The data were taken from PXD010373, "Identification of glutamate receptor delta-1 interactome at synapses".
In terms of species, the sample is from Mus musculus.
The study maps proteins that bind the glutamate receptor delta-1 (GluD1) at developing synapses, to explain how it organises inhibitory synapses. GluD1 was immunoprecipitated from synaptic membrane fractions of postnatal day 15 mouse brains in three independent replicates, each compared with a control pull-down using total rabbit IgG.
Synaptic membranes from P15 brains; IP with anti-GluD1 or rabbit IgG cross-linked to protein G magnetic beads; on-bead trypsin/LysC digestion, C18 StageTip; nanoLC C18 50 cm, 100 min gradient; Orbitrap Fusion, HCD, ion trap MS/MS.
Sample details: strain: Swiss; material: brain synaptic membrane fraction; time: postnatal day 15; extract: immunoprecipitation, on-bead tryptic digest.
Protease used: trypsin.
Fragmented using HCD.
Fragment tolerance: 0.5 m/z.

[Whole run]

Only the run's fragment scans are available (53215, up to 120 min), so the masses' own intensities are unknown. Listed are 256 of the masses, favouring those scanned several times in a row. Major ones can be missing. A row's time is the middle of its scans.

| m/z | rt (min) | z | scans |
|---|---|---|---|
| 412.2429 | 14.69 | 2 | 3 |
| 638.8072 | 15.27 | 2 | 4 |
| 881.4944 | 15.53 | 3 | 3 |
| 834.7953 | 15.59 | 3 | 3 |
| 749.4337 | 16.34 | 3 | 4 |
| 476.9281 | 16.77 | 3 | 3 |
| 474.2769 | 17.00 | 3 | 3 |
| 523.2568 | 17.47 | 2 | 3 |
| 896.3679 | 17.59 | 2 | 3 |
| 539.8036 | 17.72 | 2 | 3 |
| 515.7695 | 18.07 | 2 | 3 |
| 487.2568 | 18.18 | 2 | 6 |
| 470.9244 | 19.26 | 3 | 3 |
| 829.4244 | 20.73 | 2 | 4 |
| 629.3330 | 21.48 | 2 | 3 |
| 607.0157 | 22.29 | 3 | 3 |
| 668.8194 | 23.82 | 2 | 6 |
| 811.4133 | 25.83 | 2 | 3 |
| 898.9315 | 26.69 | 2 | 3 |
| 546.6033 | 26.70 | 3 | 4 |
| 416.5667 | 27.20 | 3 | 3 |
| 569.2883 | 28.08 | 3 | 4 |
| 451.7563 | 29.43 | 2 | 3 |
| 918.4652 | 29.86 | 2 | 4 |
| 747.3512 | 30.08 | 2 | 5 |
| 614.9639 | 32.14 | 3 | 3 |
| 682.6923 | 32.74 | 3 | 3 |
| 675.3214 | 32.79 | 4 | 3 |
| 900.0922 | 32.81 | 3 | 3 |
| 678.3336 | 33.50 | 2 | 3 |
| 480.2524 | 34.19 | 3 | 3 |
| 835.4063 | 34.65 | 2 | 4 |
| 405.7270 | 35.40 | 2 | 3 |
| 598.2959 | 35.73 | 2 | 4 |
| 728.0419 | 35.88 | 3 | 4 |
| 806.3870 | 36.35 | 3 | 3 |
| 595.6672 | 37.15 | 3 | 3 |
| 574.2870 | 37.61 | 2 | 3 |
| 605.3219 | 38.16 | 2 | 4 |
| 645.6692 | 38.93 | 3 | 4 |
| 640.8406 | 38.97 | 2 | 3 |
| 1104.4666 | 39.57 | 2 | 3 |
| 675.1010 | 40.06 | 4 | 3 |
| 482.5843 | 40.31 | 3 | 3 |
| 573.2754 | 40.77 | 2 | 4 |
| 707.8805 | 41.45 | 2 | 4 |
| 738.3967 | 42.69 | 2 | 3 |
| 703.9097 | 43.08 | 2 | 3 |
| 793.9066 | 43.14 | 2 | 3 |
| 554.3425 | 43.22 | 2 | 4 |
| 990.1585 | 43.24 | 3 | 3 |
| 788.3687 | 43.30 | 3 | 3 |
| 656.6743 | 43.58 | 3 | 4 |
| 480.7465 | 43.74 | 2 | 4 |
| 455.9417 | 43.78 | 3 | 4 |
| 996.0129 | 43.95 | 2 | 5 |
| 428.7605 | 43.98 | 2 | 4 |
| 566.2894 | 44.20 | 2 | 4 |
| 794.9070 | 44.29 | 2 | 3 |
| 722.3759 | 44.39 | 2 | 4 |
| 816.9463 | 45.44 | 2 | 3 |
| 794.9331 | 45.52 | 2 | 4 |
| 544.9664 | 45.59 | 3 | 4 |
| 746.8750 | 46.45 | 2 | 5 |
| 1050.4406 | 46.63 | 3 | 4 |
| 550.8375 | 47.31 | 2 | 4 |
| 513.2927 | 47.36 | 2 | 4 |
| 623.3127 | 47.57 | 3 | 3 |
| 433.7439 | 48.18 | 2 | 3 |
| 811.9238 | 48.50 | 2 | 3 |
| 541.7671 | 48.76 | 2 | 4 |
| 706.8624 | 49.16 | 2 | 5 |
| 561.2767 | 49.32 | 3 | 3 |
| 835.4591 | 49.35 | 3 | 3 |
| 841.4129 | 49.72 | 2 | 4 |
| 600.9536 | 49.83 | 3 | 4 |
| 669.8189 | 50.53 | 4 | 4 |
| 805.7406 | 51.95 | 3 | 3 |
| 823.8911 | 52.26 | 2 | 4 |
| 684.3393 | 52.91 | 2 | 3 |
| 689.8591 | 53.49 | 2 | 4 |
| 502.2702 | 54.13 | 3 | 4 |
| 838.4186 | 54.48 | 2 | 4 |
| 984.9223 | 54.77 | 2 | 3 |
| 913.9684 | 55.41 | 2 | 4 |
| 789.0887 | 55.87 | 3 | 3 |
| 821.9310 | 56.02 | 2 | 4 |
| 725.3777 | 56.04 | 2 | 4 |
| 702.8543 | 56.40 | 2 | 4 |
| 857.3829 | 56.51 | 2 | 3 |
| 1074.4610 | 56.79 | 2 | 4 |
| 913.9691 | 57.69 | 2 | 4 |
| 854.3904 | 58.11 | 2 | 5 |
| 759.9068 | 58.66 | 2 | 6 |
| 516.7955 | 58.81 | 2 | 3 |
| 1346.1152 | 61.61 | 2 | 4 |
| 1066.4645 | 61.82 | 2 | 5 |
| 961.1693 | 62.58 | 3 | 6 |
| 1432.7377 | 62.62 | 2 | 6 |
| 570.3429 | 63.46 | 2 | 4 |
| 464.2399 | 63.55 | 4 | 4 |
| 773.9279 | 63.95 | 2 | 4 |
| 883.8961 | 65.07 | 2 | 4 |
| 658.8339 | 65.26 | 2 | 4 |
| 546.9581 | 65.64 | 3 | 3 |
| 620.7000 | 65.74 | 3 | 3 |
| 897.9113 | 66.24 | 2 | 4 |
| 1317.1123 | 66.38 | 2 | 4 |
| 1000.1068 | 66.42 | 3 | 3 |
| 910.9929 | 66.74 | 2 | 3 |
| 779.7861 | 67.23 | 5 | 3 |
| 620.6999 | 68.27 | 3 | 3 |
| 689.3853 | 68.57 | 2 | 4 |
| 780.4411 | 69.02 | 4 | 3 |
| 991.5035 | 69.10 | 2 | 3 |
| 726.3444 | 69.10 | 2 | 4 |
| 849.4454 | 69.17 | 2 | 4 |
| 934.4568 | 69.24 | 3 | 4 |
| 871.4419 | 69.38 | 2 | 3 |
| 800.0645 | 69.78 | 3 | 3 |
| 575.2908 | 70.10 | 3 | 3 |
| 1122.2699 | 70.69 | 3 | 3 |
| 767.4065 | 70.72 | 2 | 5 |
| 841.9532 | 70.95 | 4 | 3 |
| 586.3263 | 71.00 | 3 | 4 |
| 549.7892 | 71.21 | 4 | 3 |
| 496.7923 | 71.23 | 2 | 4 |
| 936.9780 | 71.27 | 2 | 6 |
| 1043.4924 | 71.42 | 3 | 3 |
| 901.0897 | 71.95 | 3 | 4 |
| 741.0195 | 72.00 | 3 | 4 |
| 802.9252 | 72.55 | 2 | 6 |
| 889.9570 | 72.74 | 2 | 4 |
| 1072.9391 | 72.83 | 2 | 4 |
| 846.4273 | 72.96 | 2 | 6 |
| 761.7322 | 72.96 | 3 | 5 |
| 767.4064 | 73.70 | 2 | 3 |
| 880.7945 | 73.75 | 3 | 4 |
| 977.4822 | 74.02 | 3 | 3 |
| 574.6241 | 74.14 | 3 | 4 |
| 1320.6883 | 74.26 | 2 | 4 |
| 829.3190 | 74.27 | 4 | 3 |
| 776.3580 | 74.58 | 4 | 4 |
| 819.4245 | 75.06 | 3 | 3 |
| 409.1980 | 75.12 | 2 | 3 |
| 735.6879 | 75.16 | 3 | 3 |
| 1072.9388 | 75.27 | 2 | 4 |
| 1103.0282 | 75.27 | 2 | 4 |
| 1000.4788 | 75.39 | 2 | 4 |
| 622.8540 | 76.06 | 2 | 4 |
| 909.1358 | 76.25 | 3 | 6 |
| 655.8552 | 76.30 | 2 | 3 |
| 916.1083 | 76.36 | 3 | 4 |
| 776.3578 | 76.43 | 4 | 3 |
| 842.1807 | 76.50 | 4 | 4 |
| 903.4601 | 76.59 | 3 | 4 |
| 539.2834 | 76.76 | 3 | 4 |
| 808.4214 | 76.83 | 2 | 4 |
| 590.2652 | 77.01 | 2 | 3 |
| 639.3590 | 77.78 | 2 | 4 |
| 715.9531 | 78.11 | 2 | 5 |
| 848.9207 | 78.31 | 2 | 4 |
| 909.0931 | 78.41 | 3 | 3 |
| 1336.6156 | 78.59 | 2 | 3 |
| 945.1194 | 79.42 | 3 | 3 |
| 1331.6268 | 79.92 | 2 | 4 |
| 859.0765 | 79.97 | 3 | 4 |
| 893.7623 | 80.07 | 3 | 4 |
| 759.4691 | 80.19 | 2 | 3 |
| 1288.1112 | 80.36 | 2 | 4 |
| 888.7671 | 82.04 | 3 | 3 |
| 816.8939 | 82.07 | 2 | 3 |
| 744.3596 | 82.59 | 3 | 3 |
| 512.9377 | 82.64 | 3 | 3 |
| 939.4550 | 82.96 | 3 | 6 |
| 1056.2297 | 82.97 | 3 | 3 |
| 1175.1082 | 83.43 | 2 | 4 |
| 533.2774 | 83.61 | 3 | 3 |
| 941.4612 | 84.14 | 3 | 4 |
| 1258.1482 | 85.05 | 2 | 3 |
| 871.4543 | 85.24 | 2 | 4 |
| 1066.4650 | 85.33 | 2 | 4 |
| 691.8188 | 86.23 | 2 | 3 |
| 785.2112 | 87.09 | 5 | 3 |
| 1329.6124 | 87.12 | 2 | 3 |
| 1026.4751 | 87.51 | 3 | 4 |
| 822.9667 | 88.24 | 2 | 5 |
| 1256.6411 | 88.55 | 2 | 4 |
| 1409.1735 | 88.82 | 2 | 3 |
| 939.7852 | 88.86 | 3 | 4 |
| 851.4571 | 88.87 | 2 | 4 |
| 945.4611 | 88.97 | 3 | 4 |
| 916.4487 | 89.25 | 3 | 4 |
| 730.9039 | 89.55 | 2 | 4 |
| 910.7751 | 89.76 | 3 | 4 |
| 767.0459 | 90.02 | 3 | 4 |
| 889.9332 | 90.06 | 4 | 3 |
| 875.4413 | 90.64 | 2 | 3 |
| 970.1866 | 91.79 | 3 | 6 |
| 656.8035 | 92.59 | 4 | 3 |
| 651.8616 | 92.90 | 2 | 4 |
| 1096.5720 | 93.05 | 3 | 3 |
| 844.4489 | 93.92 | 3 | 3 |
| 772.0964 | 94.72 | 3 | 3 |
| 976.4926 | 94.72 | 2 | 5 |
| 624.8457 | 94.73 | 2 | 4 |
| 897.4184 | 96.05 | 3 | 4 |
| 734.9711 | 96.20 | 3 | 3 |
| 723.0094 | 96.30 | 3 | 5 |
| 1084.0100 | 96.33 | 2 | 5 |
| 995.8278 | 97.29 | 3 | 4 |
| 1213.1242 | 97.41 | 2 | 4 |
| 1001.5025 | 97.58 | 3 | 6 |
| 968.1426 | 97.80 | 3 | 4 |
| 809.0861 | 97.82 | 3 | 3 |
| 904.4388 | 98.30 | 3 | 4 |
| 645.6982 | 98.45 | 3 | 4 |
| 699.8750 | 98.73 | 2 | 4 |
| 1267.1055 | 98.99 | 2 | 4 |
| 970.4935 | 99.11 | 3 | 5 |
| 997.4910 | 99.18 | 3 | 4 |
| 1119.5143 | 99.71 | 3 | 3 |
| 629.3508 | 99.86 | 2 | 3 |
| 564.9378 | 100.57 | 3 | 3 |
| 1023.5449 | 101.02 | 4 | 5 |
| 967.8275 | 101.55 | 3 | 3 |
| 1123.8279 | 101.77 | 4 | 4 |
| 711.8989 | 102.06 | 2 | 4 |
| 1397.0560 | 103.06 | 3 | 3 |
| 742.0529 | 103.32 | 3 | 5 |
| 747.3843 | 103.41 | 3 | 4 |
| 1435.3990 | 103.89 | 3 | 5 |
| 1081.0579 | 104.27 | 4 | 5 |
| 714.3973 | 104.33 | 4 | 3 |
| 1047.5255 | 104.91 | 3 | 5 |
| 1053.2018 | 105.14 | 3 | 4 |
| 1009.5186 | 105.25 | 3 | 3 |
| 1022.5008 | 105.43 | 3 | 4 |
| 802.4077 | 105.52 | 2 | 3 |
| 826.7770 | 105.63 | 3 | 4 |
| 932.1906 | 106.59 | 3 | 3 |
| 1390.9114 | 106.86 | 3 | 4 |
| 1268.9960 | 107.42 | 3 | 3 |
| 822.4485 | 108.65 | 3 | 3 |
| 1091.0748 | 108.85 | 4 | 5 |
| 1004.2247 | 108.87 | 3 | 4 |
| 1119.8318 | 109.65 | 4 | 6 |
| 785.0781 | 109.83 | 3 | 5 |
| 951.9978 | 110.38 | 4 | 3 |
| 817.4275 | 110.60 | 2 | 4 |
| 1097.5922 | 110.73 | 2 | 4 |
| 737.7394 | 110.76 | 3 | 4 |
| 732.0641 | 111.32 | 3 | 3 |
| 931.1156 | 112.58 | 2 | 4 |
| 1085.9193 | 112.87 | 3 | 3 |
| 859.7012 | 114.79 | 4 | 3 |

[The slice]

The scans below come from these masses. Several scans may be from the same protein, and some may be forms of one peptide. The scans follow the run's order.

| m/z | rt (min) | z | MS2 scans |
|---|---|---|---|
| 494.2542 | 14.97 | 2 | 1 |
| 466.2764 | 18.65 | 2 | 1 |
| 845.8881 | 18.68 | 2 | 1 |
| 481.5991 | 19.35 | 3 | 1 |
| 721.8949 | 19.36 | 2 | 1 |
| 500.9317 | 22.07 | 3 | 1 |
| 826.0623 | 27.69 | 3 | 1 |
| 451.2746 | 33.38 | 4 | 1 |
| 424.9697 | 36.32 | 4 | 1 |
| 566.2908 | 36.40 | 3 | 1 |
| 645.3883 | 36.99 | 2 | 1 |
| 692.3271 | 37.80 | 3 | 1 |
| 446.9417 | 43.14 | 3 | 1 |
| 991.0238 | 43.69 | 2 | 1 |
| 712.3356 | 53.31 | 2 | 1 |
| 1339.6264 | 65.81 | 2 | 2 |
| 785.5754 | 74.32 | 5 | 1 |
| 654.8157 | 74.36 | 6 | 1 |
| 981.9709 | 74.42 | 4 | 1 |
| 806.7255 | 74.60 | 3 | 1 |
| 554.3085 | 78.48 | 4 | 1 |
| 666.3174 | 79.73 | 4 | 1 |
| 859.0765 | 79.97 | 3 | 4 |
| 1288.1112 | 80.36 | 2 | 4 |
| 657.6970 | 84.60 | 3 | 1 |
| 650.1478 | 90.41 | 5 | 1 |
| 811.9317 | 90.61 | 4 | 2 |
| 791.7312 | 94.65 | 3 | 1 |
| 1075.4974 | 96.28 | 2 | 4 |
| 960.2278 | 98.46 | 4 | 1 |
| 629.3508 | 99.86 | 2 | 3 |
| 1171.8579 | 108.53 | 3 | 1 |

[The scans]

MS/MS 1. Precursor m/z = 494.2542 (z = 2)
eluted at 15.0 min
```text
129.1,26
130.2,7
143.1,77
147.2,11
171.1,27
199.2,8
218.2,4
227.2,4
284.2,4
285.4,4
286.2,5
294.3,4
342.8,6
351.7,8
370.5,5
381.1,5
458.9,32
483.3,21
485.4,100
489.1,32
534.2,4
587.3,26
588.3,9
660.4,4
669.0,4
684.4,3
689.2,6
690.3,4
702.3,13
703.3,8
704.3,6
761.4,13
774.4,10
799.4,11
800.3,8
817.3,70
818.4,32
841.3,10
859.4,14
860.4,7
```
Candidate sequences:
  AVDDFRHK (confidence 99%)
Source protein: V-type proton ATPase subunit C 1 (Atp6v1c1, Q9Z1G3)
Ions assigned:
* 147.2 = y1
* 284.2 = y2
* 587.3 = y4
* 294.3 = y4(2+)
* 702.3 = y5
* 351.7 = y5(2+)
* 817.3 = y6
* 458.9 = y7(2+)
* 171.1 = b2
* 286.2 = b3
* 704.3 = b6
* 841.3 = b7
* 129.1 = y1-18
* 684.4 = y5-18
* 799.4 = y6-18
* 143.1 = a2
* 485.4 = precursor-18(2+)
* 588.3 = y4 isotope
* 703.3 = y5 isotope
* 818.4 = y6 isotope

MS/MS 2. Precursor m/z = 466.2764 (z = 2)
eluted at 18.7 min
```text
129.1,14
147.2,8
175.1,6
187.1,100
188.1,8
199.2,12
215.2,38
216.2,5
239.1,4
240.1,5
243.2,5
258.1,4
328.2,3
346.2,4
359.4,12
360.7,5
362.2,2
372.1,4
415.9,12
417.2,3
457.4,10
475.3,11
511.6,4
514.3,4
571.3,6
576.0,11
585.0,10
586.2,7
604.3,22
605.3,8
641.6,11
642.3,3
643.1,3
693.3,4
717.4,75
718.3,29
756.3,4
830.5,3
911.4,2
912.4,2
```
Candidate sequences:
  TLLEEKAK (confidence 99%)
Source protein: GrpE protein homolog 1, mitochondrial (Grpel1, Q99LP6)
Ions assigned:
* 147.2 = y1
* 346.2 = y3
* 475.3 = y4
* 604.3 = y5
* 717.4 = y6
* 359.4 = y6(2+)
* 830.5 = y7
* 415.9 = y7(2+)
* 215.2 = b2
* 129.1 = y1-18
* 187.1 = a2
* 605.3 = y5 isotope
* 718.3 = y6 isotope

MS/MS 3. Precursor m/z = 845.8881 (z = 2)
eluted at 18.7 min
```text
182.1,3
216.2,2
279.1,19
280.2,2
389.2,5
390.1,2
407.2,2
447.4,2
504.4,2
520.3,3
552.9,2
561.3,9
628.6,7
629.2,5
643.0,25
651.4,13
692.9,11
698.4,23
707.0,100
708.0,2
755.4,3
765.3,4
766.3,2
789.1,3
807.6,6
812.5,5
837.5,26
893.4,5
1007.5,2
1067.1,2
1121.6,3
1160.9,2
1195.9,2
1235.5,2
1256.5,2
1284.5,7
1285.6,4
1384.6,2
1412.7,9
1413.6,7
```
Candidate sequences: unknown

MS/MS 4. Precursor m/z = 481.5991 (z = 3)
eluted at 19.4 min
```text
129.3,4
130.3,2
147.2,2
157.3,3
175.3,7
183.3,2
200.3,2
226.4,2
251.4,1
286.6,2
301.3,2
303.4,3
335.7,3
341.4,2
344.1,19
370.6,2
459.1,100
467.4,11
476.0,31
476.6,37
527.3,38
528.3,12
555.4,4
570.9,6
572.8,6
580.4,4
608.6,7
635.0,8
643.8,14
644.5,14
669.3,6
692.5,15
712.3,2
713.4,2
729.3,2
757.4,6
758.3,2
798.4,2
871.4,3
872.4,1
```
Candidate sequences:
  RALADTENLRQR (confidence 99%)
Source protein: GrpE protein homolog 1, mitochondrial (Grpel1, Q99LP6)
Ions assigned:
* 175.3 = y1
* 344.1 = y5(2+)
* 608.6 = y10(2+)
* 643.8 = y11(2+)
* 527.3 = b5
* 757.4 = b7
* 871.4 = b8
* 570.9 = b10(2+)
* 157.3 = y1-18
* 555.4 = y4-17
* 669.3 = y5-17
* 129.3 = a1
* 200.3 = a2
* 459.1 = y3 or y7(2+)
* 476.0 = precursor-18(3+)
* 528.3 = b5 isotope
* 758.3 = b7 isotope
* 872.4 = b8 isotope

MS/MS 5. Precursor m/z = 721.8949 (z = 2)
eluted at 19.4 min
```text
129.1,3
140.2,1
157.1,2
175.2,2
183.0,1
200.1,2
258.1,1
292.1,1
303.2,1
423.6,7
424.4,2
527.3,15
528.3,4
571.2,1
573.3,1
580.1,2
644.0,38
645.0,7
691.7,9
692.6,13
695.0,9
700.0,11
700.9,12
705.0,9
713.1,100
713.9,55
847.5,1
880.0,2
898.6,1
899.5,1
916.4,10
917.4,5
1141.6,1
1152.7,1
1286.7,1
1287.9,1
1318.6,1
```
Same neutral mass as scan 4, at another charge and at about the same time. Recurring here: scan 4's b5, y1 and y11(2+).
Candidate sequences:
  RALADTENLRQR (confidence 90%)
Source protein: GrpE protein homolog 1, mitochondrial (Grpel1, Q99LP6)
Ions assigned:
* 175.2 = y1
* 303.2 = y2
* 916.4 = y7
* 644.0 = y11(2+)
* 527.3 = b5
* 129.1 = a1
* 200.1 = a2
* 713.1 = precursor-18(2+)
* 528.3 = b5 isotope
* 917.4 = y7 isotope

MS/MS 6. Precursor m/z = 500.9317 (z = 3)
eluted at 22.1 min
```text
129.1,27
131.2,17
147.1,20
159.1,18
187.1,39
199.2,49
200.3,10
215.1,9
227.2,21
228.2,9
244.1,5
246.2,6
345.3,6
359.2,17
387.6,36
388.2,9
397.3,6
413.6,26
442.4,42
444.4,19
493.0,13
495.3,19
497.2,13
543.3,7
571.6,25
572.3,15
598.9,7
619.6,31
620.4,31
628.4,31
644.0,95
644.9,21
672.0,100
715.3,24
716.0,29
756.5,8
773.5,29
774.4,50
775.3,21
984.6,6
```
Candidate sequences:
  ASSLSRPWEKPDK (confidence 99%)
Source protein: Pleckstrin homology domain-containing family O member 1 (Plekho1, Q9JIY0)
Ions assigned:
* 147.1 = y1
* 628.4 = y10(2+)
* 672.0 = y11(2+)
* 715.3 = y12(2+)
* 246.2 = b3
* 129.1 = y1-18
* 131.2 = a2
* 359.2 = y3 or b4
* 571.6 = y9(2+) or b10(2+)
* 495.3 = precursor-18(3+)

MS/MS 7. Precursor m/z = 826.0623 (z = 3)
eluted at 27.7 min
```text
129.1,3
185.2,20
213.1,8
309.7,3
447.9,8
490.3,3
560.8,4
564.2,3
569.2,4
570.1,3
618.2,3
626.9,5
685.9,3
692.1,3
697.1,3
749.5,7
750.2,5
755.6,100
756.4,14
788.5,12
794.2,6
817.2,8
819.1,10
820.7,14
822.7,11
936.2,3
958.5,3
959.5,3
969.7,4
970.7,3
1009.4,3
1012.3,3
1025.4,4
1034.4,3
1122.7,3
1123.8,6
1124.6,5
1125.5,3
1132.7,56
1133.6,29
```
Candidate sequences:
  LVPVERNSEAEDQDFEKNNSR (confidence 90%)
Source protein: Elongin-A (Eloa, Q8CB77)
Ions assigned:
* 490.3 = y4
* 309.7 = y5(2+)
* 447.9 = y7(2+)
* 1009.4 = y8
* 626.9 = y10(2+)
* 1034.4 = y17(2+)
* 1132.7 = y19(2+)
* 755.6 = y19(3+)
* 788.5 = y20(3+)
* 213.1 = b2
* 1025.4 = y17-18(2+)
* 185.2 = a2

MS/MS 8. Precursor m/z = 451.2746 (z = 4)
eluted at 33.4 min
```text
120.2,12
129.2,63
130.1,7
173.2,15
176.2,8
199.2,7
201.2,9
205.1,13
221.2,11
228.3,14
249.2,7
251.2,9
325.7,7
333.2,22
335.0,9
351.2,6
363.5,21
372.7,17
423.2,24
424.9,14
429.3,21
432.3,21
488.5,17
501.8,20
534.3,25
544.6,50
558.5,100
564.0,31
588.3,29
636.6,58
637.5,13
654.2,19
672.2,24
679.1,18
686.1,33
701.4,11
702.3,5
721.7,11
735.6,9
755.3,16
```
Candidate sequences:
  LHGRTLRPALVGVVKDA (confidence 99%)
Source protein: GrpE protein homolog 1, mitochondrial (Grpel1, Q99LP6)
Ions assigned:
* 205.1 = y2
* 333.2 = y3
* 432.3 = y4
* 588.3 = y6
* 564.0 = y16(3+)
* 251.2 = b2
* 501.8 = b9(2+)
* 558.5 = b10(2+)
* 372.7 = b10(3+)
* 636.6 = b12(2+)
* 424.9 = b12(3+)
* 686.1 = b13(2+)
* 735.6 = b14(2+)

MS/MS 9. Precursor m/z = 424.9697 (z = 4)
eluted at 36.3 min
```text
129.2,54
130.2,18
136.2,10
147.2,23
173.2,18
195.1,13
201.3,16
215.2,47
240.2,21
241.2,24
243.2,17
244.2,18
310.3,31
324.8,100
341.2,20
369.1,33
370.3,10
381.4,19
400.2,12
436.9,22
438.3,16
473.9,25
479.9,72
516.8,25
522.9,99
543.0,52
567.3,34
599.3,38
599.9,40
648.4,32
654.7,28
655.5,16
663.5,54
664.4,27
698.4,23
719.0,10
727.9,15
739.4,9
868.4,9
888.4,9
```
Candidate sequences:
  LEEQLRETMEKYK (confidence 99%)
Source protein: GrpE protein homolog 1, mitochondrial (Grpel1, Q99LP6)
Ions assigned:
* 147.2 = y1
* 310.3 = y2
* 438.3 = y3
* 567.3 = y4
* 698.4 = y5
* 543.0 = y8(2+)
* 599.3 = y9(2+)
* 663.5 = y10(2+)
* 727.9 = y11(2+)
* 243.2 = b2
* 129.2 = y1-18
* 719.0 = y11-18(2+)
* 215.2 = a2
* 400.2 = y6(2+) or y9(3+)
* 136.2 = imm. Y

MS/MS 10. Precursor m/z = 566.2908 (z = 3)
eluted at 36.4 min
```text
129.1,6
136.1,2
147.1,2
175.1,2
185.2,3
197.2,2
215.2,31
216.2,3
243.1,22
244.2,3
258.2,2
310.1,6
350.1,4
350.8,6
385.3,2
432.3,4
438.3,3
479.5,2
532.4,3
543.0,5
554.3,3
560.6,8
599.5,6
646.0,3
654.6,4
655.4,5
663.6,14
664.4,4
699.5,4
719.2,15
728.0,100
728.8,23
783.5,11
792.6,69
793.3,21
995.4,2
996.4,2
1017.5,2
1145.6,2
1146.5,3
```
The same neutral mass as scan 9, at another charge and at about the same time. Recurring here: that scan's b2, y1, y2, y3, y8(2+), y9(2+), y10(2+) and y11(2+).
Candidate sequences:
  LEEQLRETMEKYK (confidence 99%)
Source protein: GrpE protein homolog 1, mitochondrial (Grpel1, Q99LP6)
Ions assigned:
* 147.1 = y1
* 310.1 = y2
* 438.3 = y3
* 543.0 = y8(2+)
* 599.5 = y9(2+)
* 663.6 = y10(2+)
* 728.0 = y11(2+)
* 792.6 = y12(2+)
* 243.1 = b2
* 129.1 = y1-18
* 719.2 = y11-18(2+)
* 783.5 = y12-18(2+)
* 215.2 = a2
* 560.6 = precursor-18(3+)
* 136.1 = imm. Y

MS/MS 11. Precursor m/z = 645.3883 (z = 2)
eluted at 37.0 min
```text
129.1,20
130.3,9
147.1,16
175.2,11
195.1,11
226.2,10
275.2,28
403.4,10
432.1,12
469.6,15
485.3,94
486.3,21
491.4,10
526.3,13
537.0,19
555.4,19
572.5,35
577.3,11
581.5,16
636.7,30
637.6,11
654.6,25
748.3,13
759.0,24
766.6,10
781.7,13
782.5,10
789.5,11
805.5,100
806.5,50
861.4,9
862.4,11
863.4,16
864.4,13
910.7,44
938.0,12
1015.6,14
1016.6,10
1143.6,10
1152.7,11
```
Candidate sequences:
  HGLLRLDPIGAK (confidence 99%)
Source protein: GrpE protein homolog 1, mitochondrial (Grpel1, Q99LP6)
Ions assigned:
* 147.1 = y1
* 275.2 = y3
* 485.3 = y5
* 1152.7 = y11
* 195.1 = b2
* 577.3 = b5
* 805.5 = b7
* 1015.6 = b9
* 537.0 = b10(2+)
* 1143.6 = b11
* 572.5 = b11(2+)
* 129.1 = y1-18
* 403.4 = b7(2+) or b4-18
* 636.7 = precursor-18(2+)
* 486.3 = y5 isotope
* 806.5 = b7 isotope
* 1016.6 = b9 isotope

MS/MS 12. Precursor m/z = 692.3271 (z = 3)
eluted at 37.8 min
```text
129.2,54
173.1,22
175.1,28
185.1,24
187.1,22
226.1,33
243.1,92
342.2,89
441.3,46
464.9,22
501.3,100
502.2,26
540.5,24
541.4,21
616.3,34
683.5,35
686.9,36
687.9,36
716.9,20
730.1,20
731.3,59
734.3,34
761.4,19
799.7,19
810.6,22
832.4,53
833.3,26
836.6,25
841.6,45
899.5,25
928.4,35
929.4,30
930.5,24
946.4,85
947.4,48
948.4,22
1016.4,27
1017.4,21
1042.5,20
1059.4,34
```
Candidate sequences:
  NQVVSSTNGELNTDDPTAGR (confidence 99%)
Source protein: Casein kinase I isoform gamma-3 (Csnk1g3, Q8C4X2)
Ions assigned:
* 175.1 = y1
* 501.3 = y5
* 616.3 = y6
* 731.3 = y7
* 832.4 = y8
* 946.4 = y9
* 1059.4 = y10
* 243.1 = b2
* 342.2 = b3
* 441.3 = b4
* 1016.4 = b10
* 836.6 = b16(2+)
* 1042.5 = y10-17
* 226.1 = b2-17
* 502.2 = y5 isotope
* 833.3 = y8 isotope
* 947.4 = y9 isotope
* 1017.4 = b10 isotope

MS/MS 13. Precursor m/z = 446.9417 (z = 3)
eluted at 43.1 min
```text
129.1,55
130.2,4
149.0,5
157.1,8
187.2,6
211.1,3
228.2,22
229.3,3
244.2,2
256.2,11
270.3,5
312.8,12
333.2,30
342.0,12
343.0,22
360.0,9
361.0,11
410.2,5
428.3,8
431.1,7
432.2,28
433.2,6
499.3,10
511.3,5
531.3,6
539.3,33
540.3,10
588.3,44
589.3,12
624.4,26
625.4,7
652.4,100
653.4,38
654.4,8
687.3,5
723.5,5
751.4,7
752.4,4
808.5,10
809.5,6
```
Relative to scan 8, the neutral mass is about 463.27 Da lighter. Recurring here: that scan's y3, y4 and y6. Shifted by that mass, divided by the ion's charge: that scan's b9(2+) to 270.3 (b5(2+) here).
Candidate sequences:
  TLRPALVGVVKDA (confidence 99%)
Source protein: GrpE protein homolog 1, mitochondrial (Grpel1, Q99LP6)
Ions assigned:
* 333.2 = y3
* 432.2 = y4
* 531.3 = y5
* 588.3 = y6
* 687.3 = y7
* 539.3 = b5
* 270.3 = b5(2+)
* 652.4 = b6
* 751.4 = b7
* 808.5 = b8
* 187.2 = a2
* 511.3 = a5
* 433.2 = y4 isotope
* 540.3 = b5 isotope
* 589.3 = y6 isotope
* 653.4 = b6 isotope
* 752.4 = b7 isotope
* 809.5 = b8 isotope

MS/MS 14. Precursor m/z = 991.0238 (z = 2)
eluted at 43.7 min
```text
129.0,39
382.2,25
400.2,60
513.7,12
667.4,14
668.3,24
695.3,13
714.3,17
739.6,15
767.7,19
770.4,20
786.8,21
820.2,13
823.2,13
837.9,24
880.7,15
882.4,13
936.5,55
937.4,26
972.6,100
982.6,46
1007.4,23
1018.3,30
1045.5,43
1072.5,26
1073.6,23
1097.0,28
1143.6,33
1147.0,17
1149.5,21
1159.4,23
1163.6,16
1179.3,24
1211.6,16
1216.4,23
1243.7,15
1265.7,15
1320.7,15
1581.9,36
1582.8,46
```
Candidate sequences:
  GIKTPEIVAPESAHAAFDK (confidence 90%)
Source protein: Sphingosine-1-phosphate lyase 1 (Sgpl1, Q8R0X7)
Ions assigned:
* 1072.5 = y10
* 1143.6 = y11
* 1581.9 = y15
* 400.2 = b4
* 739.6 = b7
* 786.8 = b16(2+)
* 129.0 = y1-18
* 382.2 = b4-18
* 1265.7 = a13
* 1073.6 = y10 isotope

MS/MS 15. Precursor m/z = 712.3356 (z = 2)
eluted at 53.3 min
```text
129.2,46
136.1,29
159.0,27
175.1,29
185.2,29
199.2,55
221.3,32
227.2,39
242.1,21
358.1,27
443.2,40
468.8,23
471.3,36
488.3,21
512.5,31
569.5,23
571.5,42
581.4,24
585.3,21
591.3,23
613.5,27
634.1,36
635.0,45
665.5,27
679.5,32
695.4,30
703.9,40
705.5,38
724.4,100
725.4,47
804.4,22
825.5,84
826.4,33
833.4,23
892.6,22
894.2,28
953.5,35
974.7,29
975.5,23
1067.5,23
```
Candidate sequences:
  (-17.03)-QMDLQTPDSHLR (confidence 95%)
Source protein: Pleckstrin homology domain-containing family O member 1 (Plekho1, Q9JIY0)
Ions assigned:
* 175.1 = y1
* 512.5 = y4
* 724.4 = y6
* 825.5 = y7
* 953.5 = y8
* 591.3 = y10(2+)
* 358.1 = b3
* 471.3 = b4
* 443.2 = a4
* 725.4 = y6 isotope
* 826.4 = y7 isotope

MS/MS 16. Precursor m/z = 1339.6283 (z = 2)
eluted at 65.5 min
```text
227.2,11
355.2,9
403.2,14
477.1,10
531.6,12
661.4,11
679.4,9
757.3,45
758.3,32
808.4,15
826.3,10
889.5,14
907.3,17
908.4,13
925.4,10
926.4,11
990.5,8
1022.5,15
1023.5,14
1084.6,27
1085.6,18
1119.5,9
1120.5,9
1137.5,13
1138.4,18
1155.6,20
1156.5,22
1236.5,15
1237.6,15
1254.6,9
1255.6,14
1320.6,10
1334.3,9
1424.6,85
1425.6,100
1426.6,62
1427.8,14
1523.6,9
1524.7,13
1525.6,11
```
Candidate sequences:
  TFTVTEM(+15.99)VTEVPGDAPTEPEKPEAS (confidence 90%)
Source protein: Immunoglobulin G-binding protein G (spg, P06654, Streptococcus sp.), a common contaminant
Ions assigned:
* 403.2 = y4
* 757.3 = y7
* 1084.6 = y10
* 1424.6 = y14
* 679.4 = b6
* 826.3 = b7
* 925.4 = b8
* 1254.6 = b11
* 661.4 = b6-18
* 808.4 = b7-18
* 1137.5 = b10-18
* 1236.5 = b11-18
* 1237.6 = b11-17
* 1155.6 = y11 or b10
* 1523.6 = b14 or y15
* 1085.6 = y10 isotope

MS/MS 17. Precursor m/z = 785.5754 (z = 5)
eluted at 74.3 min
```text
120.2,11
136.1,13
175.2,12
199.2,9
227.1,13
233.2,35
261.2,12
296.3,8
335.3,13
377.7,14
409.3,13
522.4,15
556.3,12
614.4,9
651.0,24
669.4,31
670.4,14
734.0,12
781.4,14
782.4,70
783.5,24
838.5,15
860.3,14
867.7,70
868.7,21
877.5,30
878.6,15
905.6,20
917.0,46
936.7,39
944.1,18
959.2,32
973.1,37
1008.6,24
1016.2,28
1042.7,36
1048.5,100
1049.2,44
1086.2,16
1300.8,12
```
Candidate sequences:
  FISAHLIPESDNPEDDKVYFFFRENAIDGEHSGK (confidence 90%)
Source protein: Semaphorin-3A (Sema3a, O08665)
Ions assigned:
* 614.4 = y6
* 877.5 = y15(2+)
* 959.2 = y16(2+)
* 1300.8 = y22(2+)
* 867.7 = y22(3+)
* 905.6 = y23(3+)
* 944.1 = y24(3+)
* 973.1 = y25(3+)
* 1016.2 = y26(3+)
* 1048.5 = y27(3+)
* 261.2 = b2
* 556.3 = b5
* 669.4 = b6
* 335.3 = b6(2+)
* 233.2 = a2
* 1008.6 = b9 or y17(2+)
* 1086.2 = b19(2+) or y28(3+)
* 120.2 = imm. F
* 136.1 = imm. Y
* 670.4 = b6 isotope

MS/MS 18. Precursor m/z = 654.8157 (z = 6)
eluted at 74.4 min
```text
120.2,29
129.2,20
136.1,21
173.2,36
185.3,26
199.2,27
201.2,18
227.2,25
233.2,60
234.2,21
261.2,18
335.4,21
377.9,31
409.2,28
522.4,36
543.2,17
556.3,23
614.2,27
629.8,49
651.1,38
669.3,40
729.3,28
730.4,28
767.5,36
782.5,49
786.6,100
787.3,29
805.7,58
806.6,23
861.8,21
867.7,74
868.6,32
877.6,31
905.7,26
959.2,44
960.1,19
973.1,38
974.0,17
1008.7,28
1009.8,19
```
Same neutral mass as scan 17, in a different charge state and at about the same time. Recurring here: scan 17's b6, b6(2+), y6, y15(2+), y16(2+), y22(3+), y23(3+) and y25(3+).
Candidate sequences:
  FISAHLIPESDNPEDDKVYFFFRENAIDGEHSGK (confidence 90%)
Source protein: Semaphorin-3A (Sema3a, O08665)
Ions assigned:
* 614.2 = y6
* 729.3 = y7
* 877.6 = y15(2+)
* 959.2 = y16(2+)
* 1008.7 = y17(2+)
* 867.7 = y22(3+)
* 905.7 = y23(3+)
* 973.1 = y25(3+)
* 261.2 = b2
* 556.3 = b5
* 669.3 = b6
* 335.4 = b6(2+)
* 782.5 = b7
* 233.2 = a2
* 136.1 = imm. Y

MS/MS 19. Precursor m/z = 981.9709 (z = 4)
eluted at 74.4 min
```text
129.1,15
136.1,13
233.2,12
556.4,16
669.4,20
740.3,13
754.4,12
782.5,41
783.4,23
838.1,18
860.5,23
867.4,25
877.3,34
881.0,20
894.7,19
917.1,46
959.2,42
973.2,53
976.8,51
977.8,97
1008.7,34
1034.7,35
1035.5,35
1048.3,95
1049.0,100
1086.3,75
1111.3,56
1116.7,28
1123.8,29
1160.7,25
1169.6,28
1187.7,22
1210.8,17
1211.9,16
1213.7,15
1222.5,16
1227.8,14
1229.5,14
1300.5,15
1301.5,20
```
Candidate sequences:
  FISAHLIPESDNPEDDKVYFFFRENAIDGEHSGK selected as M+1 (confidence 90%)
Source protein: Semaphorin-3A (Sema3a, O08665)
Ions assigned:
* 959.2 = y16(2+)
* 1187.7 = y20(2+)
* 1300.5 = y22(2+)
* 973.2 = y25(3+)
* 1048.3 = y27(3+)
* 1123.8 = y29(3+)
* 1169.6 = y30(3+)
* 556.4 = b5
* 669.4 = b6
* 782.5 = b7
* 1210.8 = b11
* 1086.3 = b19(2+)
* 129.1 = y1-18
* 233.2 = a2
* 1008.7 = y17(2+) or b9
* 136.1 = imm. Y
* 783.4 = b7 isotope
* 1211.9 = b11 isotope

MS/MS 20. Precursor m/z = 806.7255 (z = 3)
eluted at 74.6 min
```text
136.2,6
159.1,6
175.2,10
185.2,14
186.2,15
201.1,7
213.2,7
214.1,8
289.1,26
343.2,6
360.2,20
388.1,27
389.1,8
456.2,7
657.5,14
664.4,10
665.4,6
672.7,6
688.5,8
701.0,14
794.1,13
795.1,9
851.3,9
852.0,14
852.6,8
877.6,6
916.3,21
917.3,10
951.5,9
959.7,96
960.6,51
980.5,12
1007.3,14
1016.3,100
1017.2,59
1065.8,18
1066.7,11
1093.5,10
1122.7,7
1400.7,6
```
Candidate sequences:
  SSNVLSEDQDSYLCNVTLFRK (confidence 99%)
Source protein: V-type proton ATPase subunit C 1 (Atp6v1c1, Q9Z1G3)
Ions assigned:
* 664.4 = y5
* 877.6 = y7
* 980.5 = y8
* 1093.5 = y9
* 794.1 = y13(2+)
* 851.3 = y14(2+)
* 916.3 = y15(2+)
* 959.7 = y16(2+)
* 1016.3 = y17(2+)
* 1065.8 = y18(2+)
* 1122.7 = y19(2+)
* 175.2 = b2
* 289.1 = b3
* 388.1 = b4
* 360.2 = a4
* 136.2 = imm. Y
* 389.1 = b4 isotope
* 665.4 = y5 isotope

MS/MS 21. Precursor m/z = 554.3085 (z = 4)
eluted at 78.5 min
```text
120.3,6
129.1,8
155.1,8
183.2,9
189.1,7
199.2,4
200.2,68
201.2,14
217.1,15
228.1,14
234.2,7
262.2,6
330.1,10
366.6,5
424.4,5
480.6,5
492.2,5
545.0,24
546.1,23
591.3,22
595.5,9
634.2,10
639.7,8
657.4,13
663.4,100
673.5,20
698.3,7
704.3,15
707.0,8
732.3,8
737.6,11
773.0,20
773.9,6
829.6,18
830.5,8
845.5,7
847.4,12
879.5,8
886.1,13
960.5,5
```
Candidate sequences:
  NISEIIAKGVTQIDNDLKSR (confidence 99%)
Source protein: V-type proton ATPase subunit C 1 (Atp6v1c1, Q9Z1G3)
Ions assigned:
* 262.2 = y2
* 732.3 = y6
* 366.6 = y6(2+)
* 847.4 = y7
* 960.5 = y8
* 545.0 = y9(2+)
* 595.5 = y10(2+)
* 673.5 = y12(2+)
* 737.6 = y13(2+)
* 492.2 = y13(3+)
* 773.0 = y14(2+)
* 829.6 = y15(2+)
* 886.1 = y16(2+)
* 591.3 = y16(3+)
* 634.2 = y17(3+)
* 663.4 = y18(3+)
* 228.1 = b2
* 200.2 = a2

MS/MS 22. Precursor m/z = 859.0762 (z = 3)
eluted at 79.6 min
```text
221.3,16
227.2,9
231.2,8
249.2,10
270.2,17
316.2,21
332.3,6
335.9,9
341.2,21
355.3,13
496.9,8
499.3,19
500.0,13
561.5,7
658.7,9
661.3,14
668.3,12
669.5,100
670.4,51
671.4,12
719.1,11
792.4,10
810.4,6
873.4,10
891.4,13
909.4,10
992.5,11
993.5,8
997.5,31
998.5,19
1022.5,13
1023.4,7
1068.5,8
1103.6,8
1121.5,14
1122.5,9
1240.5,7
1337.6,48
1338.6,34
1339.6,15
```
Candidate sequences:
  TFTVTEMVTEVPGDAPTEPEKPEA (confidence 90%)
Source protein: Immunoglobulin G-binding protein G (spg, P06654, Streptococcus sp.), a common contaminant
Ions assigned:
* 316.2 = y3
* 670.4 = y6
* 335.9 = y6(2+)
* 997.5 = y9
* 499.3 = y9(2+)
* 1068.5 = y10
* 1240.5 = y12
* 1337.6 = y13
* 669.5 = y13(2+)
* 719.1 = y14(2+)
* 249.2 = b2
* 810.4 = b7
* 909.4 = b8
* 668.3 = b12(2+)
* 231.2 = b2-18
* 332.3 = b3-18
* 792.4 = b7-18
* 891.4 = b8-18
* 992.5 = b9-18
* 221.3 = a2
* 661.3 = b6-18 or y13-17(2+)
* 1121.5 = b10-18 or b21-18(2+)
* 671.4 = y6 isotope
* 993.5 = b9-18 isotope
* 998.5 = y9 isotope
* 1338.6 = y13 isotope

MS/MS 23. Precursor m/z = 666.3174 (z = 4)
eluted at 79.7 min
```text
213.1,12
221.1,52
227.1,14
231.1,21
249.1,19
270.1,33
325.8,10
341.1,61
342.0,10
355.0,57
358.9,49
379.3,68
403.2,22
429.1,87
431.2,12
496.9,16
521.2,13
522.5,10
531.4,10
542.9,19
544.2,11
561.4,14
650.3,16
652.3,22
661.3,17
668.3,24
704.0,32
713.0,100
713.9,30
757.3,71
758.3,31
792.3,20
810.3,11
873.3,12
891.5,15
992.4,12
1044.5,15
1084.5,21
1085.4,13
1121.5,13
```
Compared with scan 16, this peptide measures about 16.00 Da lighter. The peaks in common include scan 16's y4, y7 and y10. Moved by the same mass: scan 16's b7 to 810.3.
Candidate sequences:
  TFTVTEMVTEVPGDAPTEPEKPEAS (confidence 90%)
Source protein: Immunoglobulin G-binding protein G (spg, P06654, Streptococcus sp.), a common contaminant
Ions assigned:
* 403.2 = y4
* 531.4 = y5
* 757.3 = y7
* 379.3 = y7(2+)
* 1084.5 = y10
* 542.9 = y10(2+)
* 713.0 = y14(2+)
* 249.1 = b2
* 810.3 = b7
* 668.3 = b12(2+)
* 704.0 = y14-18(2+)
* 231.1 = b2-18
* 431.2 = b4-18
* 661.3 = b6-18
* 792.3 = b7-18
* 891.5 = b8-18
* 221.1 = a2
* 992.4 = y19(2+) or b9-18
* 1121.5 = b10-18 or b21-18(2+)
* 758.3 = y7 isotope
* 1085.4 = y10 isotope

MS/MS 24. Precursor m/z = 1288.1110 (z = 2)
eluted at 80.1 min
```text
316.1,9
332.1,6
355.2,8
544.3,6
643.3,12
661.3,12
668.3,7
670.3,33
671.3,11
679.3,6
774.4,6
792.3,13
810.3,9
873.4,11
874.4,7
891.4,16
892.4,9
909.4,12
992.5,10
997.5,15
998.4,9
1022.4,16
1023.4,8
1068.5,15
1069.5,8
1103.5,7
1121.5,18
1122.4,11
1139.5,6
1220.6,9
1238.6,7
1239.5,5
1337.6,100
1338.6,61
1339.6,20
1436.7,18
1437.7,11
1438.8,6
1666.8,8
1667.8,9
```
The same neutral mass as scan 22, in a different charge state. The peaks in common include that scan's b7, b8, y3, y6, y9, y10 and y13.
Candidate sequences:
  TFTVTEMVTEVPGDAPTEPEKPEA (confidence 90%)
Source protein: Immunoglobulin G-binding protein G (spg, P06654, Streptococcus sp.), a common contaminant
Ions assigned:
* 316.1 = y3
* 670.3 = y6
* 997.5 = y9
* 1068.5 = y10
* 1337.6 = y13
* 1436.7 = y14
* 1666.8 = y16
* 679.3 = b6
* 810.3 = b7
* 909.4 = b8
* 1139.5 = b10
* 1238.6 = b11
* 774.4 = y15-18(2+)
* 332.1 = b3-18
* 661.3 = b6-18
* 792.3 = b7-18
* 891.4 = b8-18
* 992.5 = b9-18
* 1121.5 = b10-18
* 1220.6 = b11-18
* 671.3 = y6 isotope
* 892.4 = b8-18 isotope
* 998.4 = y9 isotope
* 1069.5 = y10 isotope
* 1122.4 = b10-18 isotope
* 1239.5 = b11 isotope
* 1338.6 = y13 isotope
* 1437.7 = y14 isotope
* 1667.8 = y16 isotope

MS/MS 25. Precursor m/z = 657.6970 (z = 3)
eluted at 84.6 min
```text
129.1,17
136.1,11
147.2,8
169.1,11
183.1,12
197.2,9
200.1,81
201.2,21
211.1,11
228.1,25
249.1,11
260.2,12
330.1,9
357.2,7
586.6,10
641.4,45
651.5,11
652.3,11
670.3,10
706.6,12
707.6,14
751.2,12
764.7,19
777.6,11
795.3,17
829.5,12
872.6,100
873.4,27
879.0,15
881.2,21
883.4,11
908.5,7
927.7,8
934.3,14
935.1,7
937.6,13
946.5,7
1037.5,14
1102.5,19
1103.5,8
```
Against scan 21, the neutral mass is about 243.14 Da lighter. Recurring here: that scan's b2. Moved by the same mass, divided by the ion's charge: that scan's y14(2+) to 651.5 (y12(2+) here), y16(2+) to 764.7 (y14(2+) here).
Candidate sequences:
  NISEIIAKGVTQIDNDLK (confidence 99%)
Source protein: V-type proton ATPase subunit C 1 (Atp6v1c1, Q9Z1G3)
Ions assigned:
* 147.2 = y1
* 260.2 = y2
* 946.5 = y8
* 1102.5 = y10
* 651.5 = y12(2+)
* 764.7 = y14(2+)
* 829.5 = y15(2+)
* 872.6 = y16(2+)
* 228.1 = b2
* 670.3 = b6
* 129.1 = y1-18
* 357.2 = y3-18
* 211.1 = b2-17
* 908.5 = b9-18
* 200.1 = a2
* 1103.5 = y10 isotope

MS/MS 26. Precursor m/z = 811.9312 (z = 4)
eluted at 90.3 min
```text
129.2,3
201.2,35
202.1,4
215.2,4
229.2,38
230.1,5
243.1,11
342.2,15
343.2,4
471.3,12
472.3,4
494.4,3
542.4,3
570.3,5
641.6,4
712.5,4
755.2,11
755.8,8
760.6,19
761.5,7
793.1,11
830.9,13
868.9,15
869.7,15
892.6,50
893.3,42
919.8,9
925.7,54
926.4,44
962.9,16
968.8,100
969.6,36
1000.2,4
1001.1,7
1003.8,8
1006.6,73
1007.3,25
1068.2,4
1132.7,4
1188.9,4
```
Candidate sequences:
  DLLEVADILEKATQSVPKEEISNNNPHLK (confidence 90%)
Source protein: GrpE protein homolog 1, mitochondrial (Grpel1, Q99LP6)
Ions assigned:
* 494.4 = y4
* 760.6 = y13(2+)
* 1003.8 = y18(2+)
* 755.2 = y20(3+)
* 1188.9 = y21(2+)
* 793.1 = y21(3+)
* 830.9 = y22(3+)
* 868.9 = y23(3+)
* 892.6 = y24(3+)
* 925.7 = y25(3+)
* 1006.6 = y27(3+)
* 229.2 = b2
* 342.2 = b3
* 471.3 = b4
* 570.3 = b5
* 641.6 = b6
* 869.7 = b8
* 129.2 = y1-18
* 243.1 = y2-17
* 201.2 = a2
* 542.4 = a5
* 472.3 = b4 isotope

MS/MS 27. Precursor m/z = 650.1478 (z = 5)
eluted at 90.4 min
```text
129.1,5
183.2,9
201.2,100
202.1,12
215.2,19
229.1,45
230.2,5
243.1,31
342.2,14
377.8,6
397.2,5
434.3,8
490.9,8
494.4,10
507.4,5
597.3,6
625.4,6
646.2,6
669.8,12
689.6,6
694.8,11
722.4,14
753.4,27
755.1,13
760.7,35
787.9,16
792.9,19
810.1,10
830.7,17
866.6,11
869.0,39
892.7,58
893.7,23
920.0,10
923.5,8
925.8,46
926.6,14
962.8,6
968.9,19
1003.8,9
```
Candidate sequences:
  DLLEVADILEKATQSVPKEEISNNNPHLK selected as M+2 (confidence 90%)
  DLLEVADILEKATQSVPKEEISDNNPHLK selected as M+1 (confidence 5%)
More than one sequence is compatible with the scan.
Source protein: GrpE protein homolog 1, mitochondrial (Grpel1, Q99LP6)
Ions assigned, taking the likeliest candidate:
* 397.2 = y3
* 494.4 = y4
* 722.4 = y6
* 923.5 = y8
* 760.7 = y13(2+)
* 810.1 = y14(2+)
* 1003.8 = y18(2+)
* 755.1 = y20(3+)
* 792.9 = y21(3+)
* 830.7 = y22(3+)
* 869.0 = y23(3+)
* 892.7 = y24(3+)
* 925.8 = y25(3+)
* 968.9 = y26(3+)
* 229.1 = b2
* 342.2 = b3
* 129.1 = y1-18
* 201.2 = a2
* 646.2 = precursor-18(5+)

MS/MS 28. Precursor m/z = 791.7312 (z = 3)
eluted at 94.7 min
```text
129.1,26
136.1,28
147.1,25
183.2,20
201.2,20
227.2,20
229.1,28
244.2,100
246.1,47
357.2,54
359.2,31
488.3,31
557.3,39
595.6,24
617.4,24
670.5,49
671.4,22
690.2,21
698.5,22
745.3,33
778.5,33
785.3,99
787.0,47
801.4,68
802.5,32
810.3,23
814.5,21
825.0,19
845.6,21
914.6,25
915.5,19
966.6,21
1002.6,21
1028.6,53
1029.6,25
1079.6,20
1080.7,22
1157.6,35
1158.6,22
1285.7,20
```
Candidate sequences:
  MNLEEQSQQQENLMLSILPK (confidence 99%)
Source protein: Adenylate cyclase type 3 (Adcy3, Q8VHH7)
Ions assigned:
* 147.1 = y1
* 244.2 = y2
* 357.2 = y3
* 557.3 = y5
* 670.5 = y6
* 801.4 = y7
* 914.6 = y8
* 1028.6 = y9
* 1157.6 = y10
* 1285.7 = y11
* 246.1 = b2
* 359.2 = b3
* 488.3 = b4
* 617.4 = b5
* 745.3 = b6
* 787.0 = b13(2+)
* 129.1 = y1-18
* 227.2 = y2-17
* 698.5 = y12-18(2+)
* 229.1 = b2-17
* 671.4 = y6 isotope
* 802.5 = y7 isotope
* 1029.6 = y9 isotope
* 1158.6 = y10 isotope

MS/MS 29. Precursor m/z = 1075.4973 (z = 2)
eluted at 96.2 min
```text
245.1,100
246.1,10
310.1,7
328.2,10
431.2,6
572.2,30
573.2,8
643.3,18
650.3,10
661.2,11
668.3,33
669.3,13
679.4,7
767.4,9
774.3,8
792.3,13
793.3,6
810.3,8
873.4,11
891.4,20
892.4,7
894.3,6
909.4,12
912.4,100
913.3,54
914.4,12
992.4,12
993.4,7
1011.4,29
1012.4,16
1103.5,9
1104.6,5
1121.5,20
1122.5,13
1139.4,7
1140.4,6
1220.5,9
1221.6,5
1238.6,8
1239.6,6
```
Compared with scan 22, this peptide measures about 425.23 Da lighter. The peaks in common include scan 22's b7 and b8. Moved by the same mass: scan 22's y6 to 245.1 (y2 here), y9 to 572.2 (y5 here), y10 to 643.3 (y6 here), y13 to 912.4 (y9 here).
Candidate sequences:
  TFTVTEMVTEVPGDAPTEPE (confidence 90%)
Source protein: Immunoglobulin G-binding protein G (spg, P06654, Streptococcus sp.), a common contaminant
Ions assigned:
* 245.1 = y2
* 572.2 = y5
* 643.3 = y6
* 912.4 = y9
* 1011.4 = y10
* 679.4 = b6
* 810.3 = b7
* 909.4 = b8
* 1139.4 = b10
* 1238.6 = b11
* 894.3 = y9-18
* 431.2 = b4-18
* 661.2 = b6-18
* 792.3 = b7-18
* 891.4 = b8-18
* 992.4 = b9-18
* 1121.5 = b10-18
* 1220.5 = b11-18
* 573.2 = y5 isotope
* 913.3 = y9 isotope
* 1012.4 = y10 isotope
* 1122.5 = b10-18 isotope
* 1239.6 = b11 isotope

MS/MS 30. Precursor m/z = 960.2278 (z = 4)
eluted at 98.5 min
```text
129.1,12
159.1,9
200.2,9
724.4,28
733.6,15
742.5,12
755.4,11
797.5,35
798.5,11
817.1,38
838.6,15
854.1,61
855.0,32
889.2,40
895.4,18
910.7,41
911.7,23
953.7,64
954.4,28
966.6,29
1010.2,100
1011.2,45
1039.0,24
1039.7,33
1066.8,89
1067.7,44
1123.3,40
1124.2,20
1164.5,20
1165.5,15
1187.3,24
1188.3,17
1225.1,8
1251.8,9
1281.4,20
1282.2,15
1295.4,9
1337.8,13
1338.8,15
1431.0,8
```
Candidate sequences:
  AKDPPQSPPDSESEQLLLETERLLGEASSNWSQAK (confidence 99%)
Source protein: Pleckstrin homology domain-containing family O member 1 (Plekho1, Q9JIY0)
Ions assigned:
* 1164.5 = y11
* 838.6 = y15(2+)
* 889.2 = y16(2+)
* 953.7 = y17(2+)
* 1010.2 = y18(2+)
* 1066.8 = y19(2+)
* 1123.3 = y20(2+)
* 1187.3 = y21(2+)
* 1251.8 = y22(2+)
* 1295.4 = y23(2+)
* 1039.0 = y28(3+)
* 200.2 = b2
* 724.4 = b7
* 797.5 = b15(2+)
* 854.1 = b16(2+)
* 910.7 = b17(2+)
* 817.1 = b22(3+)
* 1281.4 = b23(2+)
* 1337.8 = b24(2+)
* 1431.0 = b26(2+)
* 129.1 = y1-18
* 733.6 = b14(2+) or y6
* 159.1 = imm. W
* 1165.5 = y11 isotope

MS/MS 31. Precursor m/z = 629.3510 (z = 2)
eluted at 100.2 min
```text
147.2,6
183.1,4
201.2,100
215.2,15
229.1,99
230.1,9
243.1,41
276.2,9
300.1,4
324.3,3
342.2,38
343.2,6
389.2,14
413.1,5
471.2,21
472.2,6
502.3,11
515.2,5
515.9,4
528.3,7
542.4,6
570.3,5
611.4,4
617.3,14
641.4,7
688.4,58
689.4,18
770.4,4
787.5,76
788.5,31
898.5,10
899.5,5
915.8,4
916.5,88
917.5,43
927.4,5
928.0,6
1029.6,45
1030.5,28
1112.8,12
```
Against scan 26, the neutral mass is about 1987.01 Da lighter. Shared peaks include that scan's b2, b3, b4, b5 and b6.
Candidate sequences:
  DLLEVADILEK (confidence 99%)
Source protein: GrpE protein homolog 1, mitochondrial (Grpel1, Q99LP6)
Ions assigned:
* 147.2 = y1
* 276.2 = y2
* 389.2 = y3
* 502.3 = y4
* 617.3 = y5
* 688.4 = y6
* 787.5 = y7
* 916.5 = y8
* 1029.6 = y9
* 515.2 = y9(2+)
* 229.1 = b2
* 342.2 = b3
* 471.2 = b4
* 570.3 = b5
* 641.4 = b6
* 770.4 = y7-17
* 898.5 = y8-18
* 324.3 = b3-18
* 201.2 = a2
* 542.4 = a5
* 472.2 = b4 isotope
* 689.4 = y6 isotope
* 788.5 = y7 isotope
* 917.5 = y8 isotope
* 1030.5 = y9 isotope

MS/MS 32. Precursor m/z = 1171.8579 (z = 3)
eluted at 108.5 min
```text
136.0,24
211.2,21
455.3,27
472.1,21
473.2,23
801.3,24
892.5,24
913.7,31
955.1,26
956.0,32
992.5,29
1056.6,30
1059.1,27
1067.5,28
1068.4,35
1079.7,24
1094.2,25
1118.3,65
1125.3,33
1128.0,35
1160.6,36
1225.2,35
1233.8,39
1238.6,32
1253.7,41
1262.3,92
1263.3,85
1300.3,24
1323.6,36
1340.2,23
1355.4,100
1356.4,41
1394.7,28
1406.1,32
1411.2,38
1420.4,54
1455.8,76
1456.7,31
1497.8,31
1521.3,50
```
Candidate sequences:
  SSGQLMAEWGLDDVDYLFSEDDYHTLTNYK selected as M+1 (confidence 45%)
  SSGQLMAEWGLDDVDYLFSEDDYHTLTN(+0.98)YK (confidence 15%)
The extra dalton could be deamidation or an isotope peak.
Source protein: Chromodomain-helicase-DNA-binding protein 5 (Chd5, A2A8L1), if the peptide is right
Ions assigned, taking the likeliest candidate:
* 955.1 = y15(2+)
* 1233.8 = y20(2+)
* 1262.3 = y21(2+)
* 1355.4 = y22(2+)
* 473.2 = b5
* 1160.6 = b11
* 455.3 = b5-18
* 136.0 = imm. Y

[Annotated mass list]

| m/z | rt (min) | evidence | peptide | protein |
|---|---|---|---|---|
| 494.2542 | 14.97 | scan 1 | AVDDFRHK | Atp6v1c1 |
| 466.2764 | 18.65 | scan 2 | TLLEEKAK | Grpel1 |
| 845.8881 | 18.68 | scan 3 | unassigned | - |
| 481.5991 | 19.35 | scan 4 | RALADTENLRQR | Grpel1 |
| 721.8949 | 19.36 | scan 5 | RALADTENLRQR | Grpel1 |
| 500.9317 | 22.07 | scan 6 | ASSLSRPWEKPDK | Plekho1 |
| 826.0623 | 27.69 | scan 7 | LVPVERNSEAEDQDFEKNNSR | Eloa |
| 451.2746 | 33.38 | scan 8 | LHGRTLRPALVGVVKDA | Grpel1 |
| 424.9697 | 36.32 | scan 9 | LEEQLRETMEKYK | Grpel1 |
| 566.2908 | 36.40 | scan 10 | LEEQLRETMEKYK | Grpel1 |
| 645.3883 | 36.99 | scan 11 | HGLLRLDPIGAK | Grpel1 |
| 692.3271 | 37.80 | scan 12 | NQVVSSTNGELNTDDPTAGR | Csnk1g3 |
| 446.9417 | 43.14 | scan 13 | TLRPALVGVVKDA | Grpel1 |
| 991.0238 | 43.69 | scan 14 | GIKTPEIVAPESAHAAFDK | Sgpl1 |
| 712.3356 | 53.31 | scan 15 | (-17.03)-QMDLQTPDSHLR | Plekho1 |
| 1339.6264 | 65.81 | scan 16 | TFTVTEM(+15.99)VTEVPGDAPTEPEKPEAS | spg of Streptococcus sp., a contaminant |
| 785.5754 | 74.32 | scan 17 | FISAHLIPESDNPEDDKVYFFFRENAIDGEHSGK | Sema3a |
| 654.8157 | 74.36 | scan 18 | FISAHLIPESDNPEDDKVYFFFRENAIDGEHSGK | Sema3a |
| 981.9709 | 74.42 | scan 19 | FISAHLIPESDNPEDDKVYFFFRENAIDGEHSGK selected as M+1 | Sema3a |
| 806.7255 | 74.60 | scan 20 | SSNVLSEDQDSYLCNVTLFRK | Atp6v1c1 |
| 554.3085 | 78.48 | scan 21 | NISEIIAKGVTQIDNDLKSR | Atp6v1c1 |
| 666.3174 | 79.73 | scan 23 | TFTVTEMVTEVPGDAPTEPEKPEAS | spg of Streptococcus sp., a contaminant |
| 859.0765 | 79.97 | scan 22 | TFTVTEMVTEVPGDAPTEPEKPEA | spg of Streptococcus sp., a contaminant |
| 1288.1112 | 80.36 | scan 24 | TFTVTEMVTEVPGDAPTEPEKPEA | spg of Streptococcus sp., a contaminant |
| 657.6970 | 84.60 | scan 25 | NISEIIAKGVTQIDNDLK | Atp6v1c1 |
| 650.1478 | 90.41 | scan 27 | DLLEVADILEKATQSVPKEEISNNNPHLK selected as M+2 | Grpel1 |
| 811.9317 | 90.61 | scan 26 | DLLEVADILEKATQSVPKEEISNNNPHLK | Grpel1 |
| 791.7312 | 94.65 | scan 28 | MNLEEQSQQQENLMLSILPK | Adcy3 |
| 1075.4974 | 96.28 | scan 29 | TFTVTEMVTEVPGDAPTEPE | spg of Streptococcus sp., a contaminant |
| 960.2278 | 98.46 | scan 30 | AKDPPQSPPDSESEQLLLETERLLGEASSNWSQAK | Plekho1 |
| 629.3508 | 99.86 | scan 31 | DLLEVADILEK | Grpel1 |
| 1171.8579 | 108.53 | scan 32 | SSGQLMAEWGLDDVDYLFSEDDYHTLTNYK selected as M+1 (only a guess) | Chd5, if the peptide is right |

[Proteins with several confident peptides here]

- Scans 1, 20, 21 and 25: 4 peptides of V-type proton ATPase subunit C 1 (Atp6v1c1, Q9Z1G3). These scans cover residues 120-139 and 212-240 of its 382 residues.
- Scans 2, 4, 5, 8, 9, 10, 11, 13, 26, 27 and 31: 8 peptides of GrpE protein homolog 1, mitochondrial (Grpel1, Q99LP6). These scans cover residues 59-91, 110-138, 158-169 and 201-217 of its 217 residues.
- Scans 6, 15 and 30: 3 peptides of Pleckstrin homology domain-containing family O member 1 (Plekho1, Q9JIY0). These scans cover residues 236-248, 335-369 and 384-395 of its 408 residues.
- Scans 16, 22, 23, 24 and 29: 3 peptides of Immunoglobulin G-binding protein G (spg, P06654, Streptococcus sp.), a common contaminant. These scans cover residues 347-371 of its 448 residues.